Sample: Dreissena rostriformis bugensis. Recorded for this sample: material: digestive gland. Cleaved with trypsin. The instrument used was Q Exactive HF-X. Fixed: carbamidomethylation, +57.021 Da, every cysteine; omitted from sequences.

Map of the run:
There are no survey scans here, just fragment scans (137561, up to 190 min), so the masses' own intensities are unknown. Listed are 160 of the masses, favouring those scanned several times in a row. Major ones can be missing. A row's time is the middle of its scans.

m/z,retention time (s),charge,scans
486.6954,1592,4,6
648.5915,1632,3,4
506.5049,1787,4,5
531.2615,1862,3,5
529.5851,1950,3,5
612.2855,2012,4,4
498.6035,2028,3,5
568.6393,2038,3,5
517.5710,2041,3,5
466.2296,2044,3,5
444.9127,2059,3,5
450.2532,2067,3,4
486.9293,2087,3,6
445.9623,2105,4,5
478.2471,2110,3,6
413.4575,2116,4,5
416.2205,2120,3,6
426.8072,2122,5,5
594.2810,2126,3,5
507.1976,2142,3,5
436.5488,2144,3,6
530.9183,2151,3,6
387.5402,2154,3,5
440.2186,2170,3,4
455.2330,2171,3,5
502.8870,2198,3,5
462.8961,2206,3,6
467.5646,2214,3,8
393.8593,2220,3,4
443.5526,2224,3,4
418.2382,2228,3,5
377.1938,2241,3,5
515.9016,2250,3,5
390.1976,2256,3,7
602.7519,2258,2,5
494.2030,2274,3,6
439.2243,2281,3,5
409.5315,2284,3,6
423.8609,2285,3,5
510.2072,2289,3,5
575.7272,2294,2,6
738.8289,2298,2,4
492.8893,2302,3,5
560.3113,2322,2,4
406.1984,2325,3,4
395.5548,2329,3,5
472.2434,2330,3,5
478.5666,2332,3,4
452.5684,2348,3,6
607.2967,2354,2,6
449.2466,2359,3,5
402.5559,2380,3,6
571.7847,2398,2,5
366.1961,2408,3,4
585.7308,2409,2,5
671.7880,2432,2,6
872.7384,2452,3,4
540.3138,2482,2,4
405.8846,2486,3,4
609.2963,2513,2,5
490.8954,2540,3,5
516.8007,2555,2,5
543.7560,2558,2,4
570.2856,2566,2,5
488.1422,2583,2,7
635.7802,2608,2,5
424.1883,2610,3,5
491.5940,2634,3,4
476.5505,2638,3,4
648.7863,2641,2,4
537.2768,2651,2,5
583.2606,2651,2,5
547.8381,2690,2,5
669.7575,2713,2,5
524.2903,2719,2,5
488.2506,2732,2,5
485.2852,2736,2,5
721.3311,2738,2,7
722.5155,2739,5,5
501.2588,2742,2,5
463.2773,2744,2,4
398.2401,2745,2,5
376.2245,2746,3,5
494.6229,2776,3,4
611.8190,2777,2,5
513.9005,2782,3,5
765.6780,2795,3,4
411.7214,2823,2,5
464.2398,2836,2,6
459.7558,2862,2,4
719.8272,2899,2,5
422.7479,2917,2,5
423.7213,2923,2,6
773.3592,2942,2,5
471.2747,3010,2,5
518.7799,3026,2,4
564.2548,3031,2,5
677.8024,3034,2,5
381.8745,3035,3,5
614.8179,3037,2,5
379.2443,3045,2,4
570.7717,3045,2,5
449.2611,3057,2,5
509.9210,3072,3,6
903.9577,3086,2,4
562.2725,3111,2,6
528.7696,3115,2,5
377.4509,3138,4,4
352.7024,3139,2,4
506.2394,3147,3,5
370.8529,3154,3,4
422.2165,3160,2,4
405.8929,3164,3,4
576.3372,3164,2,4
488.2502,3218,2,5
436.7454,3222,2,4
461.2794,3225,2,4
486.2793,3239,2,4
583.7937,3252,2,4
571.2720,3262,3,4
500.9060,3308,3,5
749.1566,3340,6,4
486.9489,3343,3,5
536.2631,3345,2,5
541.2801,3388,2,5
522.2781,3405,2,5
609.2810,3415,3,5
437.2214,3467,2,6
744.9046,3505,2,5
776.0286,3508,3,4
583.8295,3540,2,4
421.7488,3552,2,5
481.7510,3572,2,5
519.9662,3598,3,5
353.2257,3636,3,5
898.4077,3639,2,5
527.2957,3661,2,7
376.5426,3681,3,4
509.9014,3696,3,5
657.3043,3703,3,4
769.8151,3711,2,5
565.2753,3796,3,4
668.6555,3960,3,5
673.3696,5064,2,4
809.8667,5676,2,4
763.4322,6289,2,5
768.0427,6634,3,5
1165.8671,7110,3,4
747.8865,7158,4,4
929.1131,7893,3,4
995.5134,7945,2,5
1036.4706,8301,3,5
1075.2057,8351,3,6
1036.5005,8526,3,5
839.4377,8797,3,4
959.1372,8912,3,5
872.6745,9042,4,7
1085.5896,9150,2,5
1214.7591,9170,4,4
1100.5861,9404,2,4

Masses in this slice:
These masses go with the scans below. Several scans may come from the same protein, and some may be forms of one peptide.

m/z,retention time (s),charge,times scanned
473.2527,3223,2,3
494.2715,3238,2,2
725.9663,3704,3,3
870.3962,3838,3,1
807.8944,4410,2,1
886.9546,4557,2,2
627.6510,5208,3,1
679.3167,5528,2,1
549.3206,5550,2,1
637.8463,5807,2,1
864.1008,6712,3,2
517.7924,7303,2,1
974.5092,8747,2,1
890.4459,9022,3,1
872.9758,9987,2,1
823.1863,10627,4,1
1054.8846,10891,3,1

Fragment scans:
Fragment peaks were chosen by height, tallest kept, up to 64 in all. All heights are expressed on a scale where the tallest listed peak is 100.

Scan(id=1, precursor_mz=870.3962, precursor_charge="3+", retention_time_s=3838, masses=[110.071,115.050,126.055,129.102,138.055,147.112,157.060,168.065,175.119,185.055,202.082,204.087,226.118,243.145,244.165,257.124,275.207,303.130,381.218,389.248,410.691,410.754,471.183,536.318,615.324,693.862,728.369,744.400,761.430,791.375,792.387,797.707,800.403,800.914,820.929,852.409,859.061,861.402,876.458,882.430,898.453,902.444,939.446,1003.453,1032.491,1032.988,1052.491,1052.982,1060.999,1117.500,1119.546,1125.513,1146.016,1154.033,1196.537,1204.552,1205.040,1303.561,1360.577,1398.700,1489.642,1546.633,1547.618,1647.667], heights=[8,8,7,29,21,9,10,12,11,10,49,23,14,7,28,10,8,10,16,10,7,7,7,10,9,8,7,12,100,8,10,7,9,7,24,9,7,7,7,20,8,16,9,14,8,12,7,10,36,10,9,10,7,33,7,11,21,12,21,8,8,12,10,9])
Peptide candidates: {"SNTGEGGENPDRYLNEDPQFNKK": "99%"}
Matched peaks:
GG internal	115.050
y1-H2O	129.102
y1	147.112
b2-NH3	185.055
b2	202.082
PQ internal	226.118
NK internal	243.145
y2	275.207
b3	303.130
y6 2+	381.218
y3	389.248
b5-H2O	471.183
y4	536.318
PQFNK internal	615.324
y6-NH3	744.400
y6	761.430
y7	876.458
y14 2+	882.430
y17 2+	1032.491
y17 2+ M+1	1032.988
y18-NH3 2+	1052.491
y18 2+	1060.999
y9	1119.546
y19 2+	1125.513
y20 2+	1154.033
y21 2+	1204.552

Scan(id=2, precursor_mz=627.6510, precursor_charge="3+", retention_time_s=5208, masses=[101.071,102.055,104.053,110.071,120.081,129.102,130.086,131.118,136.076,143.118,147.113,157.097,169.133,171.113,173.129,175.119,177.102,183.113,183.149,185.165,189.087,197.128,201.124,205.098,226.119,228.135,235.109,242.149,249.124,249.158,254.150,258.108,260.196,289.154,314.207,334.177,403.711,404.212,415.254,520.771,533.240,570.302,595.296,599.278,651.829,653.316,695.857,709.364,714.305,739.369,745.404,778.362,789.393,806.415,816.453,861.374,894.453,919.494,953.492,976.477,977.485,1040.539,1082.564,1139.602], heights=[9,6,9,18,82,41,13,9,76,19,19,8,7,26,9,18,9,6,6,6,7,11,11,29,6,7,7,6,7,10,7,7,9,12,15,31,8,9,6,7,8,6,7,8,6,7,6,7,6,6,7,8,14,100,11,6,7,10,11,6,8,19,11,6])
Peptide candidates: {"FGVTSSYVSHADELQIK": "99%"}
Matched peaks:
imm Q	101.071
imm E	102.055
imm H	110.071
imm F	120.081
y1-H2O	129.102
y1-NH3	130.086
imm Y	136.076
y1	147.113
a2	177.102
b2	205.098
y2	260.196
y9 2+	520.771
y10 2+	570.302
y11 2+	651.829
y6	745.404
y14 2+	789.393
y7	816.453
y8	953.492
y9	1040.539
y10	1139.602

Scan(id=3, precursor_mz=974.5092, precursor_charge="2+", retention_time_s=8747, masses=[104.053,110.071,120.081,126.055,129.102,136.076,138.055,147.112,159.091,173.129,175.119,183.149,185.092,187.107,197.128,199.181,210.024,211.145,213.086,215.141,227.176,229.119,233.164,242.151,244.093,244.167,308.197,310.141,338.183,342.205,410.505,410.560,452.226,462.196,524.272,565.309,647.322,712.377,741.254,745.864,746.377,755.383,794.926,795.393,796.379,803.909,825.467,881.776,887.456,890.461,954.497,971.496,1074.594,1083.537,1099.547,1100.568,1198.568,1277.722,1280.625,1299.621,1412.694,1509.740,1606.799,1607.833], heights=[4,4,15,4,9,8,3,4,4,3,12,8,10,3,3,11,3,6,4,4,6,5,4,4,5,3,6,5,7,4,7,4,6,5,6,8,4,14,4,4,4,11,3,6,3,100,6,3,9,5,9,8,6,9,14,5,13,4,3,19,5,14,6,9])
Peptide candidates: no reliable match

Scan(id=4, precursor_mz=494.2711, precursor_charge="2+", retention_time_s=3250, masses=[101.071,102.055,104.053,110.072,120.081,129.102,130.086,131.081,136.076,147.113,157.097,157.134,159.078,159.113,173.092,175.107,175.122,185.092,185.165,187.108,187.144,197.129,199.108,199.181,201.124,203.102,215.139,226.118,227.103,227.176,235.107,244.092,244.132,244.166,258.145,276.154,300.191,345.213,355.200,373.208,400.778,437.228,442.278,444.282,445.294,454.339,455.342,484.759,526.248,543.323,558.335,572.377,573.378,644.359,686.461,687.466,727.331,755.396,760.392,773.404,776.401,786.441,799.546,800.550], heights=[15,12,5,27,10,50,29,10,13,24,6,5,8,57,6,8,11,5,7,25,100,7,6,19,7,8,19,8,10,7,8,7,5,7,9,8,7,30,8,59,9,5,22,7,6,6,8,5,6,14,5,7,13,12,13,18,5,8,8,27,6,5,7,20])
Peptide candidates: {"TIETGLPEK": "99%"}
Matched peaks:
imm E	102.055
y1-H2O	129.102
y1-NH3	130.086
y1	147.113
a2	187.144
b2-H2O	197.129
b2	215.139
y2-H2O	258.145
y2	276.154
y3-H2O	355.200
y3	373.208
y6	644.359
y7-H2O	755.396
y7	773.404
Further peaks fit a co-eluting peptide: SVIIKVPTK (2+, m/z 492.83): b2 187.108, b3 300.191, y3 345.213, y4 444.282, y5 572.377

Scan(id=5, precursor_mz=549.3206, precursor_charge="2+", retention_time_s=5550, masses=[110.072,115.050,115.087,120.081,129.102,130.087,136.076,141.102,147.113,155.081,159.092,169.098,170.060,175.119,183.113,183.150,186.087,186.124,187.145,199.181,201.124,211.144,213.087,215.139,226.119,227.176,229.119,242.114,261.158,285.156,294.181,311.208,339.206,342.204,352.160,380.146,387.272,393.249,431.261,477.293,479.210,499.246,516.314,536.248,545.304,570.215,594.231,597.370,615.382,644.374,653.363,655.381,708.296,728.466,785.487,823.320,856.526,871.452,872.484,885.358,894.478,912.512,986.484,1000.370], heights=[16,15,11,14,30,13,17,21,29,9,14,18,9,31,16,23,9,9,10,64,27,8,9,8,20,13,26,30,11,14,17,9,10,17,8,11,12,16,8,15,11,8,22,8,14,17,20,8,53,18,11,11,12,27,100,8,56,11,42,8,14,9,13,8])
Peptide candidates: {"SGPAGLVEVLR": "99%"}
Matched peaks:
y1	175.119
GPA internal	226.119
b3	242.114
PAGL internal	339.206
LVE internal	342.204
b5-H2O	352.160
y3	387.272
y7 2+	393.249
y9 2+	477.293
y4	516.314
y5-H2O	597.370
y5	615.382
y6	728.466
y7	785.487
y8	856.526
Further peaks fit a co-eluting peptide: VANPVVELDGDEMTR (3+, m/z 548.93): b3 285.156, y4 536.248, y6 708.296, y7 823.320

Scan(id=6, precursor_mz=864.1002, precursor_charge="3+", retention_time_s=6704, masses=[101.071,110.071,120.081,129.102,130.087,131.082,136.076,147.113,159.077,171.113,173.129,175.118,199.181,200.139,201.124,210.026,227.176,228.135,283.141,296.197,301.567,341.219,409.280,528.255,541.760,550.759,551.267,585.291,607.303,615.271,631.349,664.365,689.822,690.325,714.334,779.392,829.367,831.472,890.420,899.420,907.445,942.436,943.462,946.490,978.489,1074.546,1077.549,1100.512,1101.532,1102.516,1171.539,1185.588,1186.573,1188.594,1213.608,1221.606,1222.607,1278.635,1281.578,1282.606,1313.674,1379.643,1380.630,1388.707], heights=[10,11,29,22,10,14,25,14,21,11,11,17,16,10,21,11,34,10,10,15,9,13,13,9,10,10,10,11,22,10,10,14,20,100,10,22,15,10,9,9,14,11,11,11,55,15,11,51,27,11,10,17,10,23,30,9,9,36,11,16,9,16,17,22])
Peptide candidates: {"SALDMRPNTNIVGGSVAQDFQLEK": "99%"}
Matched peaks:
imm Q	101.071
imm F	120.081
y1-H2O	129.102
y1-NH3	130.087
a2	131.082
y1	147.113
b2	159.077
b10-H2O 2+	541.760
b10 2+	550.759
b11 2+	607.303
y5	664.365
y6	779.392
y7-NH3	890.420
y7	907.445
y8	978.489
y9	1077.549
b10	1100.512
b21 2+	1101.532
b11	1213.608
y11	1221.606
b23 2+	1222.607
y12	1278.635

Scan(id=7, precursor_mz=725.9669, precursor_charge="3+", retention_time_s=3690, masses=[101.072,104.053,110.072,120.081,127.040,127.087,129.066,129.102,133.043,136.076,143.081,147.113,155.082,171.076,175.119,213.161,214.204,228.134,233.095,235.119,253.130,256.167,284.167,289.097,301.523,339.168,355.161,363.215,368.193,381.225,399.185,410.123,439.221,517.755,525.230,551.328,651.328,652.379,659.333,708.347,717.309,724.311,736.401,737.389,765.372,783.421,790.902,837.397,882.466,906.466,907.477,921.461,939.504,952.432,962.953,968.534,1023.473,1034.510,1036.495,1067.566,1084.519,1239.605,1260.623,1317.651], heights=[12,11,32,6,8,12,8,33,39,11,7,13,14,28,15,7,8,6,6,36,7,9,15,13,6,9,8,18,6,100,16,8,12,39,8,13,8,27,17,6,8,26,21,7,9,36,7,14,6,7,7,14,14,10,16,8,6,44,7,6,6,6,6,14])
Peptide candidates: {"GACGCDNDSGDGAGVMTGIPHK": "99%"}
Matched peaks:
a2	101.072
imm M	104.053
imm H	110.072
b2	129.066
y1-H2O	129.102
imm C(cam)	133.043
y1	147.113
AGV internal	228.134
y2	284.167
b3	289.097
y3-H2O	363.215
y3	381.225
y5	551.328
y6	652.379
y7	783.421
y9	939.504
y11	1067.566
y13	1239.605

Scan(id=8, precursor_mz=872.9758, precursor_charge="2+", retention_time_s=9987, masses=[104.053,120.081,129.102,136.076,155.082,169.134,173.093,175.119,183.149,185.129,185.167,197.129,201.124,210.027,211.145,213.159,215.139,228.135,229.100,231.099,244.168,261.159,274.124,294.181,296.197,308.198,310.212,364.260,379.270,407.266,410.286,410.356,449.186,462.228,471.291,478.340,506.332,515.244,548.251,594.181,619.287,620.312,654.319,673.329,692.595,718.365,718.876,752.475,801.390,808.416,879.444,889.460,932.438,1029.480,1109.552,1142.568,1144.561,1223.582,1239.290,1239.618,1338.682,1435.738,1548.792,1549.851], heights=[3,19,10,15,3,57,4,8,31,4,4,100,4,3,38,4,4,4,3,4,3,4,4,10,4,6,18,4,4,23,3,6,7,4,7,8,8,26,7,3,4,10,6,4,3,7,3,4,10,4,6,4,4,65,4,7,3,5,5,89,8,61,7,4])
Peptide candidates: {"VPIPVPLPMFSFTGSR": "99%"}
Matched peaks:
imm M	104.053
imm F	120.081
a2	169.134
y1	175.119
PI-CO internal	183.149
b2	197.129
PI internal	211.145
PM internal	229.100
PVP internal	294.181
PIP internal	308.198
b3	310.212
a4	379.270
b4	407.266
a5	478.340
b5	506.332
y9 2+	515.244
y11 2+	620.312
y6	654.319
y13 2+	718.365
y7	801.390
y8	932.438
y9	1029.480
y10	1142.568
y11	1239.618
y12	1338.682
y13	1435.738

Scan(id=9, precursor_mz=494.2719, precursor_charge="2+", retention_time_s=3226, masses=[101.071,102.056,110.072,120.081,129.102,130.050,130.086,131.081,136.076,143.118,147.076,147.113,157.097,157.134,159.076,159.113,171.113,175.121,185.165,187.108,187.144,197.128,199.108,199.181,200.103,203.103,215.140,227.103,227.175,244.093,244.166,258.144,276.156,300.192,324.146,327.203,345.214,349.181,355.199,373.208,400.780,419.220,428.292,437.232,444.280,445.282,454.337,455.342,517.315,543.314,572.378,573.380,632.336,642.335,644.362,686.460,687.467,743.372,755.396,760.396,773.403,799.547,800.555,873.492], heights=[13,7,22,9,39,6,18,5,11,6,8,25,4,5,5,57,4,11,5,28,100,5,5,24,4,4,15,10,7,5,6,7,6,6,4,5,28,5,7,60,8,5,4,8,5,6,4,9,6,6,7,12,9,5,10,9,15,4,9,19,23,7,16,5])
The same precursor as scan 4 and at about the same time. Shared peaks include that scan's b2, y1, y2, y3, y6 and y7.
Peptide candidates: {"TIETGLPEK": "99%"}
Matched peaks:
imm E	102.056
y1-H2O	129.102
y1-NH3	130.086
y1	147.113
a2	187.144
b2-H2O	197.128
b2	215.140
y2-H2O	258.144
y2	276.156
y3-H2O	355.199
y3	373.208
y5	543.314
y6	644.362
y7-H2O	755.396
y7	773.403
Further peaks fit a co-eluting peptide: SVIIKVPTK (2+, m/z 492.83): b2 187.108, b3 300.192, y3 345.214, y4 444.280, y5 572.378

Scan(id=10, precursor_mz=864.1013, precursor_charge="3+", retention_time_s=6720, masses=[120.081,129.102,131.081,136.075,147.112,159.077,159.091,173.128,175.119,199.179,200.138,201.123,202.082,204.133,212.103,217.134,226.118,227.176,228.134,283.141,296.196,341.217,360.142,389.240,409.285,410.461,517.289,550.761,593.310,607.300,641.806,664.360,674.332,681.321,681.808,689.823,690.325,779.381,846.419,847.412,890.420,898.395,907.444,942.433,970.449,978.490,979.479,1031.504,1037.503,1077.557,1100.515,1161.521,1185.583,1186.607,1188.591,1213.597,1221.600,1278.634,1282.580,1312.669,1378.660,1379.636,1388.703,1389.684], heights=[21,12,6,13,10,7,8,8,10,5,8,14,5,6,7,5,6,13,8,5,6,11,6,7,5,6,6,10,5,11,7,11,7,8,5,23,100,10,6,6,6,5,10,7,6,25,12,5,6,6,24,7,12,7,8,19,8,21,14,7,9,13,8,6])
Same precursor as scan 6 and at about the same time. The peaks in common include scan 6's y1, y5, y6, y7, y8, y9, y11 and y12.
Peptide candidates: {"SALDMRPNTNIVGGSVAQDFQLEK": "99%"}
Matched peaks:
imm F	120.081
y1-H2O	129.102
a2	131.081
y1	147.112
b2	159.077
GGS internal	202.082
y3	389.240
y4	517.289
b10 2+	550.761
b11 2+	607.300
y5	664.360
b6	674.332
y6	779.381
y7-NH3	890.420
y7	907.444
y8	978.490
b20 2+	1037.503
y9	1077.557
b10	1100.515
b11	1213.597
y11	1221.600
y12	1278.634
b12	1312.669

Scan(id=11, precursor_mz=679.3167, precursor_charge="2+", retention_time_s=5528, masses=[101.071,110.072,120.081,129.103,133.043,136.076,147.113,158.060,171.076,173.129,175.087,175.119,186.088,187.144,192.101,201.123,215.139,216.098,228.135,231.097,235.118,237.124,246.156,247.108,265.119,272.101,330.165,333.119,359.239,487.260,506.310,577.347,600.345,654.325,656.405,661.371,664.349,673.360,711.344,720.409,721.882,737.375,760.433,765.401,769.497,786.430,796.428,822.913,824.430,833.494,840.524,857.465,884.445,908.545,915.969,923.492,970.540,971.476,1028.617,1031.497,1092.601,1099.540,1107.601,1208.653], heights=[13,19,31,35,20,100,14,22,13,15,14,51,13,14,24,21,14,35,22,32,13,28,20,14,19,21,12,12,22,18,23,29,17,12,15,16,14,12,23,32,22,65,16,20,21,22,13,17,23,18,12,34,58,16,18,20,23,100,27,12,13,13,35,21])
Peptide candidates: {"GSGGQSFCAFLAR": "99%"}
Matched peaks:
imm Q	101.071
imm F	120.081
imm C(cam)	133.043
y1	175.119
y2	246.156
y3	359.239
y4	506.310
y5	577.347
y6	737.375
y7	884.445
y8	971.476
y9	1099.540
Further peaks fit a co-eluting peptide: INTEVVACSVDSPHTHLAWINTPR (4+, m/z 680.09): b2 228.135, y4 487.260, y5 600.345, y6 786.430, y7 857.465, y9 1107.601, y10 1208.653

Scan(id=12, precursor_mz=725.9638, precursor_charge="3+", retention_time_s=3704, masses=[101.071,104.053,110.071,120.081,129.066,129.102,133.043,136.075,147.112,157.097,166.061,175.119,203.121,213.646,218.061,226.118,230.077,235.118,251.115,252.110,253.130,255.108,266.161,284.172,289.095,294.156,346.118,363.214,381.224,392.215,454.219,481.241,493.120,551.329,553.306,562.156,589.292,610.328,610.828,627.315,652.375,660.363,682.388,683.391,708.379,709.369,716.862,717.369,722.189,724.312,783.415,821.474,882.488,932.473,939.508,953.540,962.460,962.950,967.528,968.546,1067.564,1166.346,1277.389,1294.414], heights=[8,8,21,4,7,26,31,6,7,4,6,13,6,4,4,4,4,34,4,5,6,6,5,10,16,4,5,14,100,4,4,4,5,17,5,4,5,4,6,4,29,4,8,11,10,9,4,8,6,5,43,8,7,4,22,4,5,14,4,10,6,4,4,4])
The same precursor as scan 7 and at about the same time. Recurring here: scan 7's y1, y2, y3, y5, y6, y7, y9 and y11.
Peptide candidates: {"GACGCDNDSGDGAGVMTGIPHK": "99%"}
Matched peaks:
a2	101.071
imm M	104.053
imm H	110.071
b2	129.066
y1-H2O	129.102
imm C(cam)	133.043
y1	147.112
GV internal	157.097
CG internal	218.061
DN internal	230.077
PH internal	235.118
y2-H2O	266.161
y2	284.172
b3	289.095
b4	346.118
y3-H2O	363.214
y3	381.224
y7 2+	392.215
CGCD internal	493.120
y5	551.329
y6	652.375
y7	783.415
y8	882.488
y9	939.508
y11	1067.564
b12	1166.346
b14-NH3	1277.389
b14	1294.414

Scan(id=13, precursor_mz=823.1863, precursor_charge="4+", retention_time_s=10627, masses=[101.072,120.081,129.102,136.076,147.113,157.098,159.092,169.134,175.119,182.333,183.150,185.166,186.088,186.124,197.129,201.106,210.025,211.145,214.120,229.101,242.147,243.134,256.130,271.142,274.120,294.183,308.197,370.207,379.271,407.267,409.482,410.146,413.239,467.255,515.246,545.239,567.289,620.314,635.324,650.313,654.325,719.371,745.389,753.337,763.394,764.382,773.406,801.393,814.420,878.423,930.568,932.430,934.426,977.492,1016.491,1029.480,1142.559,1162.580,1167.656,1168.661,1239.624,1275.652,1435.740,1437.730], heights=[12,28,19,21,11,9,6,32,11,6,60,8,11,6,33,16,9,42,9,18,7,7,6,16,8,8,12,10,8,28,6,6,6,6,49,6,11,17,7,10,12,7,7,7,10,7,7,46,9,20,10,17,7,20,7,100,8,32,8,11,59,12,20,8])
Against scan 8, the neutral mass is about 1544.78 Da heavier. Recurring here: that scan's y7, y8, y9, y9 2+, y10, y11, y11 2+ and y13.
Peptide candidates: {"KYTQEIDVGQIGVNVPIPVPLPMFSFTGSR": "99%"}
Matched peaks:
imm Q	101.072
imm F	120.081
VG-CO internal	129.102
imm Y	136.076
VG internal	157.098
VP-CO internal	169.134
y1	175.119
PI-CO internal	183.150
GQ internal	186.088
VN-CO internal	186.124
VP internal	197.129
PM-CO internal	201.106
PI internal	211.145
VN internal	214.120
PM internal	229.101
EI internal	243.134
GVN internal	271.142
PVP internal	294.183
PIP internal	308.197
GVNV internal	370.207
VPIP internal	407.267
y9 2+	515.246
y5	567.289
y11 2+	620.314
b5	650.313
y6	654.325
b6-H2O	745.389
b6	763.394
b14-H2O 2+	764.382
b14 2+	773.406
y7	801.393
b15-NH3 2+	814.420
b7	878.423
y8	932.430
b8	977.492
b9-H2O	1016.491
y9	1029.480
y10	1142.559
b10	1162.580
y11	1239.624
b11	1275.652
y13	1435.740

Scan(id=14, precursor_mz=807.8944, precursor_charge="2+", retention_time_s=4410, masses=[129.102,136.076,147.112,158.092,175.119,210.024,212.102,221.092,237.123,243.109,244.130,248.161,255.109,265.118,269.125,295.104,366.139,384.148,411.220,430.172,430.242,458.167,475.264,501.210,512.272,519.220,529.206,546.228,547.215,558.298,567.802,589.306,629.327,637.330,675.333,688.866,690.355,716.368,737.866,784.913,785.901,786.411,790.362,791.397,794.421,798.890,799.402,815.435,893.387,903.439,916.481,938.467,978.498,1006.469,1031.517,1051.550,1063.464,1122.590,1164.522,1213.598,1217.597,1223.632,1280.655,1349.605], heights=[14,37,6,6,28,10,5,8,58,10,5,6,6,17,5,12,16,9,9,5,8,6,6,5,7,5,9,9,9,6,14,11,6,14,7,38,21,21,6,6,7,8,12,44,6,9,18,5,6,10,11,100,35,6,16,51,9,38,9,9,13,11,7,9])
Peptide candidates: {"YGNGTAIFTTNGATAR": "99%"}
Matched peaks:
imm Y	136.076
y1-NH3	158.092
y1	175.119
b2	221.092
NGA internal	243.109
ATA internal	244.130
y5	475.264
b6-H2O	546.228
b6-NH3	547.215
y6	589.306
y7	690.355
y8	791.397
prec-H2O 2+	798.890
y9	938.467
y10	1051.550
y11	1122.590
y12	1223.632
y13	1280.655
Further peaks fit a co-eluting peptide: TYGQTCLDYTYTK (2+, m/z 807.36): y1 147.112, y2 248.161, b2 265.118, y3 411.220, y4 512.272, y5 675.333, y6 790.362, y7 903.439, y9 1164.522, y11 1349.605

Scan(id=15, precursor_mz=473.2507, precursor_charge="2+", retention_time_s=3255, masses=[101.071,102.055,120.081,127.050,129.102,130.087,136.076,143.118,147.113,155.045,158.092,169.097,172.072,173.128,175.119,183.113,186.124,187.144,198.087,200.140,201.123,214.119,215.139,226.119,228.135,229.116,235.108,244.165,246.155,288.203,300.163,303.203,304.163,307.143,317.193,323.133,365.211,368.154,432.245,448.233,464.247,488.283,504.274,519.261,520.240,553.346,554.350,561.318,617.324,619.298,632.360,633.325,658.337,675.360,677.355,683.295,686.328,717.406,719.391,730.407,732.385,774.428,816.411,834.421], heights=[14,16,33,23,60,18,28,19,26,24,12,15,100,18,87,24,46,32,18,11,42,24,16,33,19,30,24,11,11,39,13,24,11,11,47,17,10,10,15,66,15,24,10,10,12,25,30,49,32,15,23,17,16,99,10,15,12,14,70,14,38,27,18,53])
Peptide candidates: {"GNVNLMAAR": "99%"}
Matched peaks:
b2-NH3	155.045
y1-NH3	158.092
b2	172.072
y1	175.119
y2	246.155
y3-NH3	300.163
y3	317.193
b4-NH3	368.154
y4	448.233
prec-H2O 2+	464.247
y5	561.318
y6-NH3	658.337
y6	675.360
y7	774.428

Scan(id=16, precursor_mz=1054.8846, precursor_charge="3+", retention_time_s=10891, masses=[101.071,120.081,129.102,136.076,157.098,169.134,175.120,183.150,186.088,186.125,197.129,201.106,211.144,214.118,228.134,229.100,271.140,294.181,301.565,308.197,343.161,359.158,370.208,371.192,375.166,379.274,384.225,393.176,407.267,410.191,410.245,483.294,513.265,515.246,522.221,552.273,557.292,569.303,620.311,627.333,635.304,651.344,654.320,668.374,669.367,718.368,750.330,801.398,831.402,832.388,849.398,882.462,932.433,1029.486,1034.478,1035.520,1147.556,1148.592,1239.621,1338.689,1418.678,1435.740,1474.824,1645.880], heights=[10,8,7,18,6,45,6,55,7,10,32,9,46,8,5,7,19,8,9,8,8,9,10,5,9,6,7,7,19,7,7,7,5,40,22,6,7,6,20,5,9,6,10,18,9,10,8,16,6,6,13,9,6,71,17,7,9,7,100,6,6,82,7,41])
Peptide candidates: {"YTQEIDVGQIGVNVPIPVPLPMFSFTGSR selected as M+1": "85%", "YTQEIDVGQIGVN[+0.9840]VPIPVPLPMFSFTGSR": "15%"}
A deamidated peptide is hard to tell from a heavier isotope of the unmodified one.
Matched peaks for the first candidate:
imm Q	101.071
imm F	120.081
VG-CO internal	129.102
imm Y	136.076
VG internal	157.098
VP-CO internal	169.134
y1	175.120
PI-CO internal	183.150
GQ internal	186.088
VN-CO internal	186.125
VP internal	197.129
PM-CO internal	201.106
PI internal	211.144
VN internal	214.118
PM internal	229.100
GVN internal	271.140
PVP internal	294.181
PIP internal	308.197
TQE internal	359.158
GVNV internal	370.208
QEI internal	371.192
b3-H2O	375.166
IGVN internal	384.225
b3	393.176
VPIP internal	407.267
y9 2+	515.246
b4	522.221
y11 2+	620.311
b5	635.304
y6	654.320
y13 2+	718.368
b6	750.330
y7	801.398
b7	849.398
y8	932.433
y9	1029.486
b9	1034.478
b10	1147.556
y11	1239.621
y12	1338.689
y13	1435.740
y15	1645.880

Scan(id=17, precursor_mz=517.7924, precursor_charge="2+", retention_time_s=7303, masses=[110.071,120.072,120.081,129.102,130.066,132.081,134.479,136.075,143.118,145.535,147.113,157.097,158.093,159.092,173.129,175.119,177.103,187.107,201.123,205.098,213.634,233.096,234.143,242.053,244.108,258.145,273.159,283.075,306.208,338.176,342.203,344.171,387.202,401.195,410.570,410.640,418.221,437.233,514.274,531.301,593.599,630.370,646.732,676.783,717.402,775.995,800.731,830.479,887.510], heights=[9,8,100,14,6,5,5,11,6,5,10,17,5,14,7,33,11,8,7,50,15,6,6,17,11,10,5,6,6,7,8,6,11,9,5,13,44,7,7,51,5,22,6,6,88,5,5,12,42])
Peptide candidates: {"FGLSVIGWR": "99%"}
Matched peaks:
imm F	120.081
y1-NH3	158.093
imm W	159.092
LS-CO internal	173.129
y1	175.119
a2	177.103
SV internal	187.107
LS internal	201.123
b2	205.098
GW internal	244.108
GLS internal	258.145
y2-NH3	344.171
b4-H2O	387.202
y3-NH3	401.195
y3	418.221
y4-NH3	514.274
y4	531.301
y5	630.370
y6	717.402
y7	830.479
y8	887.510

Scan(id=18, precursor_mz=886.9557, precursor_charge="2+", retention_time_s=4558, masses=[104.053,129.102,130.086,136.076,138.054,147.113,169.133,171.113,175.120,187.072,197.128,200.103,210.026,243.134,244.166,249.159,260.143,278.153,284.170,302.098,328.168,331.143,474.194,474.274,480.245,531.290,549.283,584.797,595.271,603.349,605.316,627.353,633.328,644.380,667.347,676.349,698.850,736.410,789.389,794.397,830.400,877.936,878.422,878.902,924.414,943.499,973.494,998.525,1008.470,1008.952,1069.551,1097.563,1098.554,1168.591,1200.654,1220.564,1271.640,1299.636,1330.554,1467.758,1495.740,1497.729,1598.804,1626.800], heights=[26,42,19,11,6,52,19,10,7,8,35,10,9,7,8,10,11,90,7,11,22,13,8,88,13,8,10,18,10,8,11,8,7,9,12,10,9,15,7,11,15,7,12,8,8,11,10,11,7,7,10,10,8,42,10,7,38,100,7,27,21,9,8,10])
Peptide candidates: {"GEDATVTRPAVAMPVMK": "98%"}
Matched peaks:
imm M	104.053
y1-H2O	129.102
y1-NH3	130.086
y1	147.113
PV-CO internal	169.133
AV internal	171.113
b2	187.072
PV internal	197.128
y2-H2O	260.143
y2	278.153
b3	302.098
MPV internal	328.168
y4	474.274
b11 2+	549.283
b12 2+	584.797
y5	605.316
y6	676.349
b14 2+	698.850
y14 2+	736.410
b8	830.400
prec-H2O 2+	877.936
y9	943.499
b11	1097.563
b12	1168.591
y11	1200.654
a13	1271.640
b13	1299.636
a15	1467.758
b15	1495.740
a16	1598.804
b16	1626.800

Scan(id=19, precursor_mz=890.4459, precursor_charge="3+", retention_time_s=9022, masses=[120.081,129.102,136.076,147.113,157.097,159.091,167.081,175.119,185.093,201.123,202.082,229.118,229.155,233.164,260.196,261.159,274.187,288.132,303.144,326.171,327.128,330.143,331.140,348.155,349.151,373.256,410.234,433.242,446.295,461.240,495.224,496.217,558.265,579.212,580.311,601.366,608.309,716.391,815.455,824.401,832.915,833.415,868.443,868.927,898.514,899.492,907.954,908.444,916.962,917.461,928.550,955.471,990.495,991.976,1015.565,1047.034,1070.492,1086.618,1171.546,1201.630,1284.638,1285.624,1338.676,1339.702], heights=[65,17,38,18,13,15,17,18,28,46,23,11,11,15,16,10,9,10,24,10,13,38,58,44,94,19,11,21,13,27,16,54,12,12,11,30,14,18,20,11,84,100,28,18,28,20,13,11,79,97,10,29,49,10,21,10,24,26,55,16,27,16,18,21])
Peptide candidates: {"DLPSYLFPAPS[+27.9949]DHDASIVDIDVVR": "85%", "something else": "15%"}
Matched peaks:
imm F	120.081
imm Y	136.076
y1	175.119
a2	201.123
b2	229.118
y2	274.187
b3	326.171
PSY-H2O internal	330.143
PSY internal	348.155
y3	373.256
LPSY internal	461.240
b5-H2O	558.265
y5	601.366
PSYLF internal	608.309
y6	716.391
y7	815.455
y15-H2O 2+	824.401
y15 2+	833.415
y16 2+	868.927
y17-H2O 2+	908.444
y17 2+	917.461
y8	928.550
y9	1015.565
y10	1086.618
y11	1201.630

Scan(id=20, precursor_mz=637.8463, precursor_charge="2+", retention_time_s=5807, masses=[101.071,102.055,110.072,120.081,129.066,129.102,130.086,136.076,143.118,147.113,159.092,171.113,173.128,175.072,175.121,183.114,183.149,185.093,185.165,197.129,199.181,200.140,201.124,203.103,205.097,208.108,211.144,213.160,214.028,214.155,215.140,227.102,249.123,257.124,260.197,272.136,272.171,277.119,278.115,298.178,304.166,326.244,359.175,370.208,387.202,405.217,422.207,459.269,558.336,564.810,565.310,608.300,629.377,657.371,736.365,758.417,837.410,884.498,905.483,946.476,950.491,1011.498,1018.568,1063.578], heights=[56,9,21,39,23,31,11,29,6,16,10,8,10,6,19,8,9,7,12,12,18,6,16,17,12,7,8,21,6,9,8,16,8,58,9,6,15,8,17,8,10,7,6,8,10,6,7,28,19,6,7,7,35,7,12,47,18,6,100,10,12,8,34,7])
Peptide candidates: {"GAQIFEAVGLNR": "99%"}
Matched peaks:
a2	101.071
imm E	102.055
imm F	120.081
b2	129.066
AV-CO internal	143.118
AV internal	171.113
y1	175.121
FE-CO internal	249.123
b3	257.124
y2-NH3	272.136
FE internal	277.119
b4	370.208
y4	459.269
y5	558.336
y10-H2O 2+	564.810
y10-NH3 2+	565.310
y6	629.377
y7	758.417
y8	905.483
y9	1018.568

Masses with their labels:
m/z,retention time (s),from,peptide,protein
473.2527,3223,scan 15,GNVNLMAAR,Glutamine amidotransferase type-2 domain-containing protein (A0A9D4CPW1)
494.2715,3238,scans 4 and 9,TIETGLPEK,Glutamine amidotransferase type-2 domain-containing protein (A0A9D4CPW1)
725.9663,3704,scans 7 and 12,GACGCDNDSGDGAGVMTGIPHK,Glutamine amidotransferase type-2 domain-containing protein (A0A9D4CPW1)
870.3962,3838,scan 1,SNTGEGGENPDRYLNEDPQFNKK,Glutamine amidotransferase type-2 domain-containing protein (A0A9D4CPW1)
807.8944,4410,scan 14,YGNGTAIFTTNGATAR,methylmalonate-semialdehyde dehydrogenase (CoA acylating) (A0A9D4L5R8)
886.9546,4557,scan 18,GEDATVTRPAVAMPVMK,methylmalonate-semialdehyde dehydrogenase (CoA acylating) (A0A9D4L5R8)
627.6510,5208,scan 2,FGVTSSYVSHADELQIK,Glutamine amidotransferase type-2 domain-containing protein (A0A9D4CPW1)
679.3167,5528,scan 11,GSGGQSFCAFLAR,Glutamine amidotransferase type-2 domain-containing protein (A0A9D4CPW1)
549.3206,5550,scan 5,SGPAGLVEVLR,Glutamine amidotransferase type-2 domain-containing protein (A0A9D4CPW1)
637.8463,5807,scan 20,GAQIFEAVGLNR,Glutamine amidotransferase type-2 domain-containing protein (A0A9D4CPW1)
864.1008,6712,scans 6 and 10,SALDMRPNTNIVGGSVAQDFQLEK,Glutamine amidotransferase type-2 domain-containing protein (A0A9D4CPW1)
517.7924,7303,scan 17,FGLSVIGWR,Glutamine amidotransferase type-2 domain-containing protein (A0A9D4CPW1)
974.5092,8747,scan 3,unlabelled,-
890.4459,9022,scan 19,DLPSYLFPAPS[+27.9949]DHDASIVDIDVVR,non-specific serine/threonine protein kinase (A0A9D4LZ37)
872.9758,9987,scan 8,VPIPVPLPMFSFTGSR,methylmalonate-semialdehyde dehydrogenase (CoA acylating) (A0A9D4L5R8)
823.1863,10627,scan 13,KYTQEIDVGQIGVNVPIPVPLPMFSFTGSR,methylmalonate-semialdehyde dehydrogenase (CoA acylating) (A0A9D4L5R8)
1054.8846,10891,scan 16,YTQEIDVGQIGVNVPIPVPLPMFSFTGSR selected as M+1,methylmalonate-semialdehyde dehydrogenase (CoA acylating) (A0A9D4L5R8)

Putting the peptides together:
- Scans 1, 2, 4, 5, 6, 7, 9, 10, 11, 12, 15, 17 and 20: 10 peptides of Glutamine amidotransferase type-2 domain-containing protein (DPMN_054007, A0A9D4CPW1, Dreissena polymorpha). These scans cover residues 58-79, 124-132, 260-268, 611-621, 756-767, 921-943, 954-970, 1229-1252, 1298-1306 and 1314-1326 of its 1584 residues.
- Scans 8, 13, 14, 16 and 18: 5 peptides of methylmalonate-semialdehyde dehydrogenase (CoA acylating) (DPMN_094828, A0A9D4L5R8, Dreissena polymorpha). These scans cover residues 431-476 and 506-522 of its 522 residues.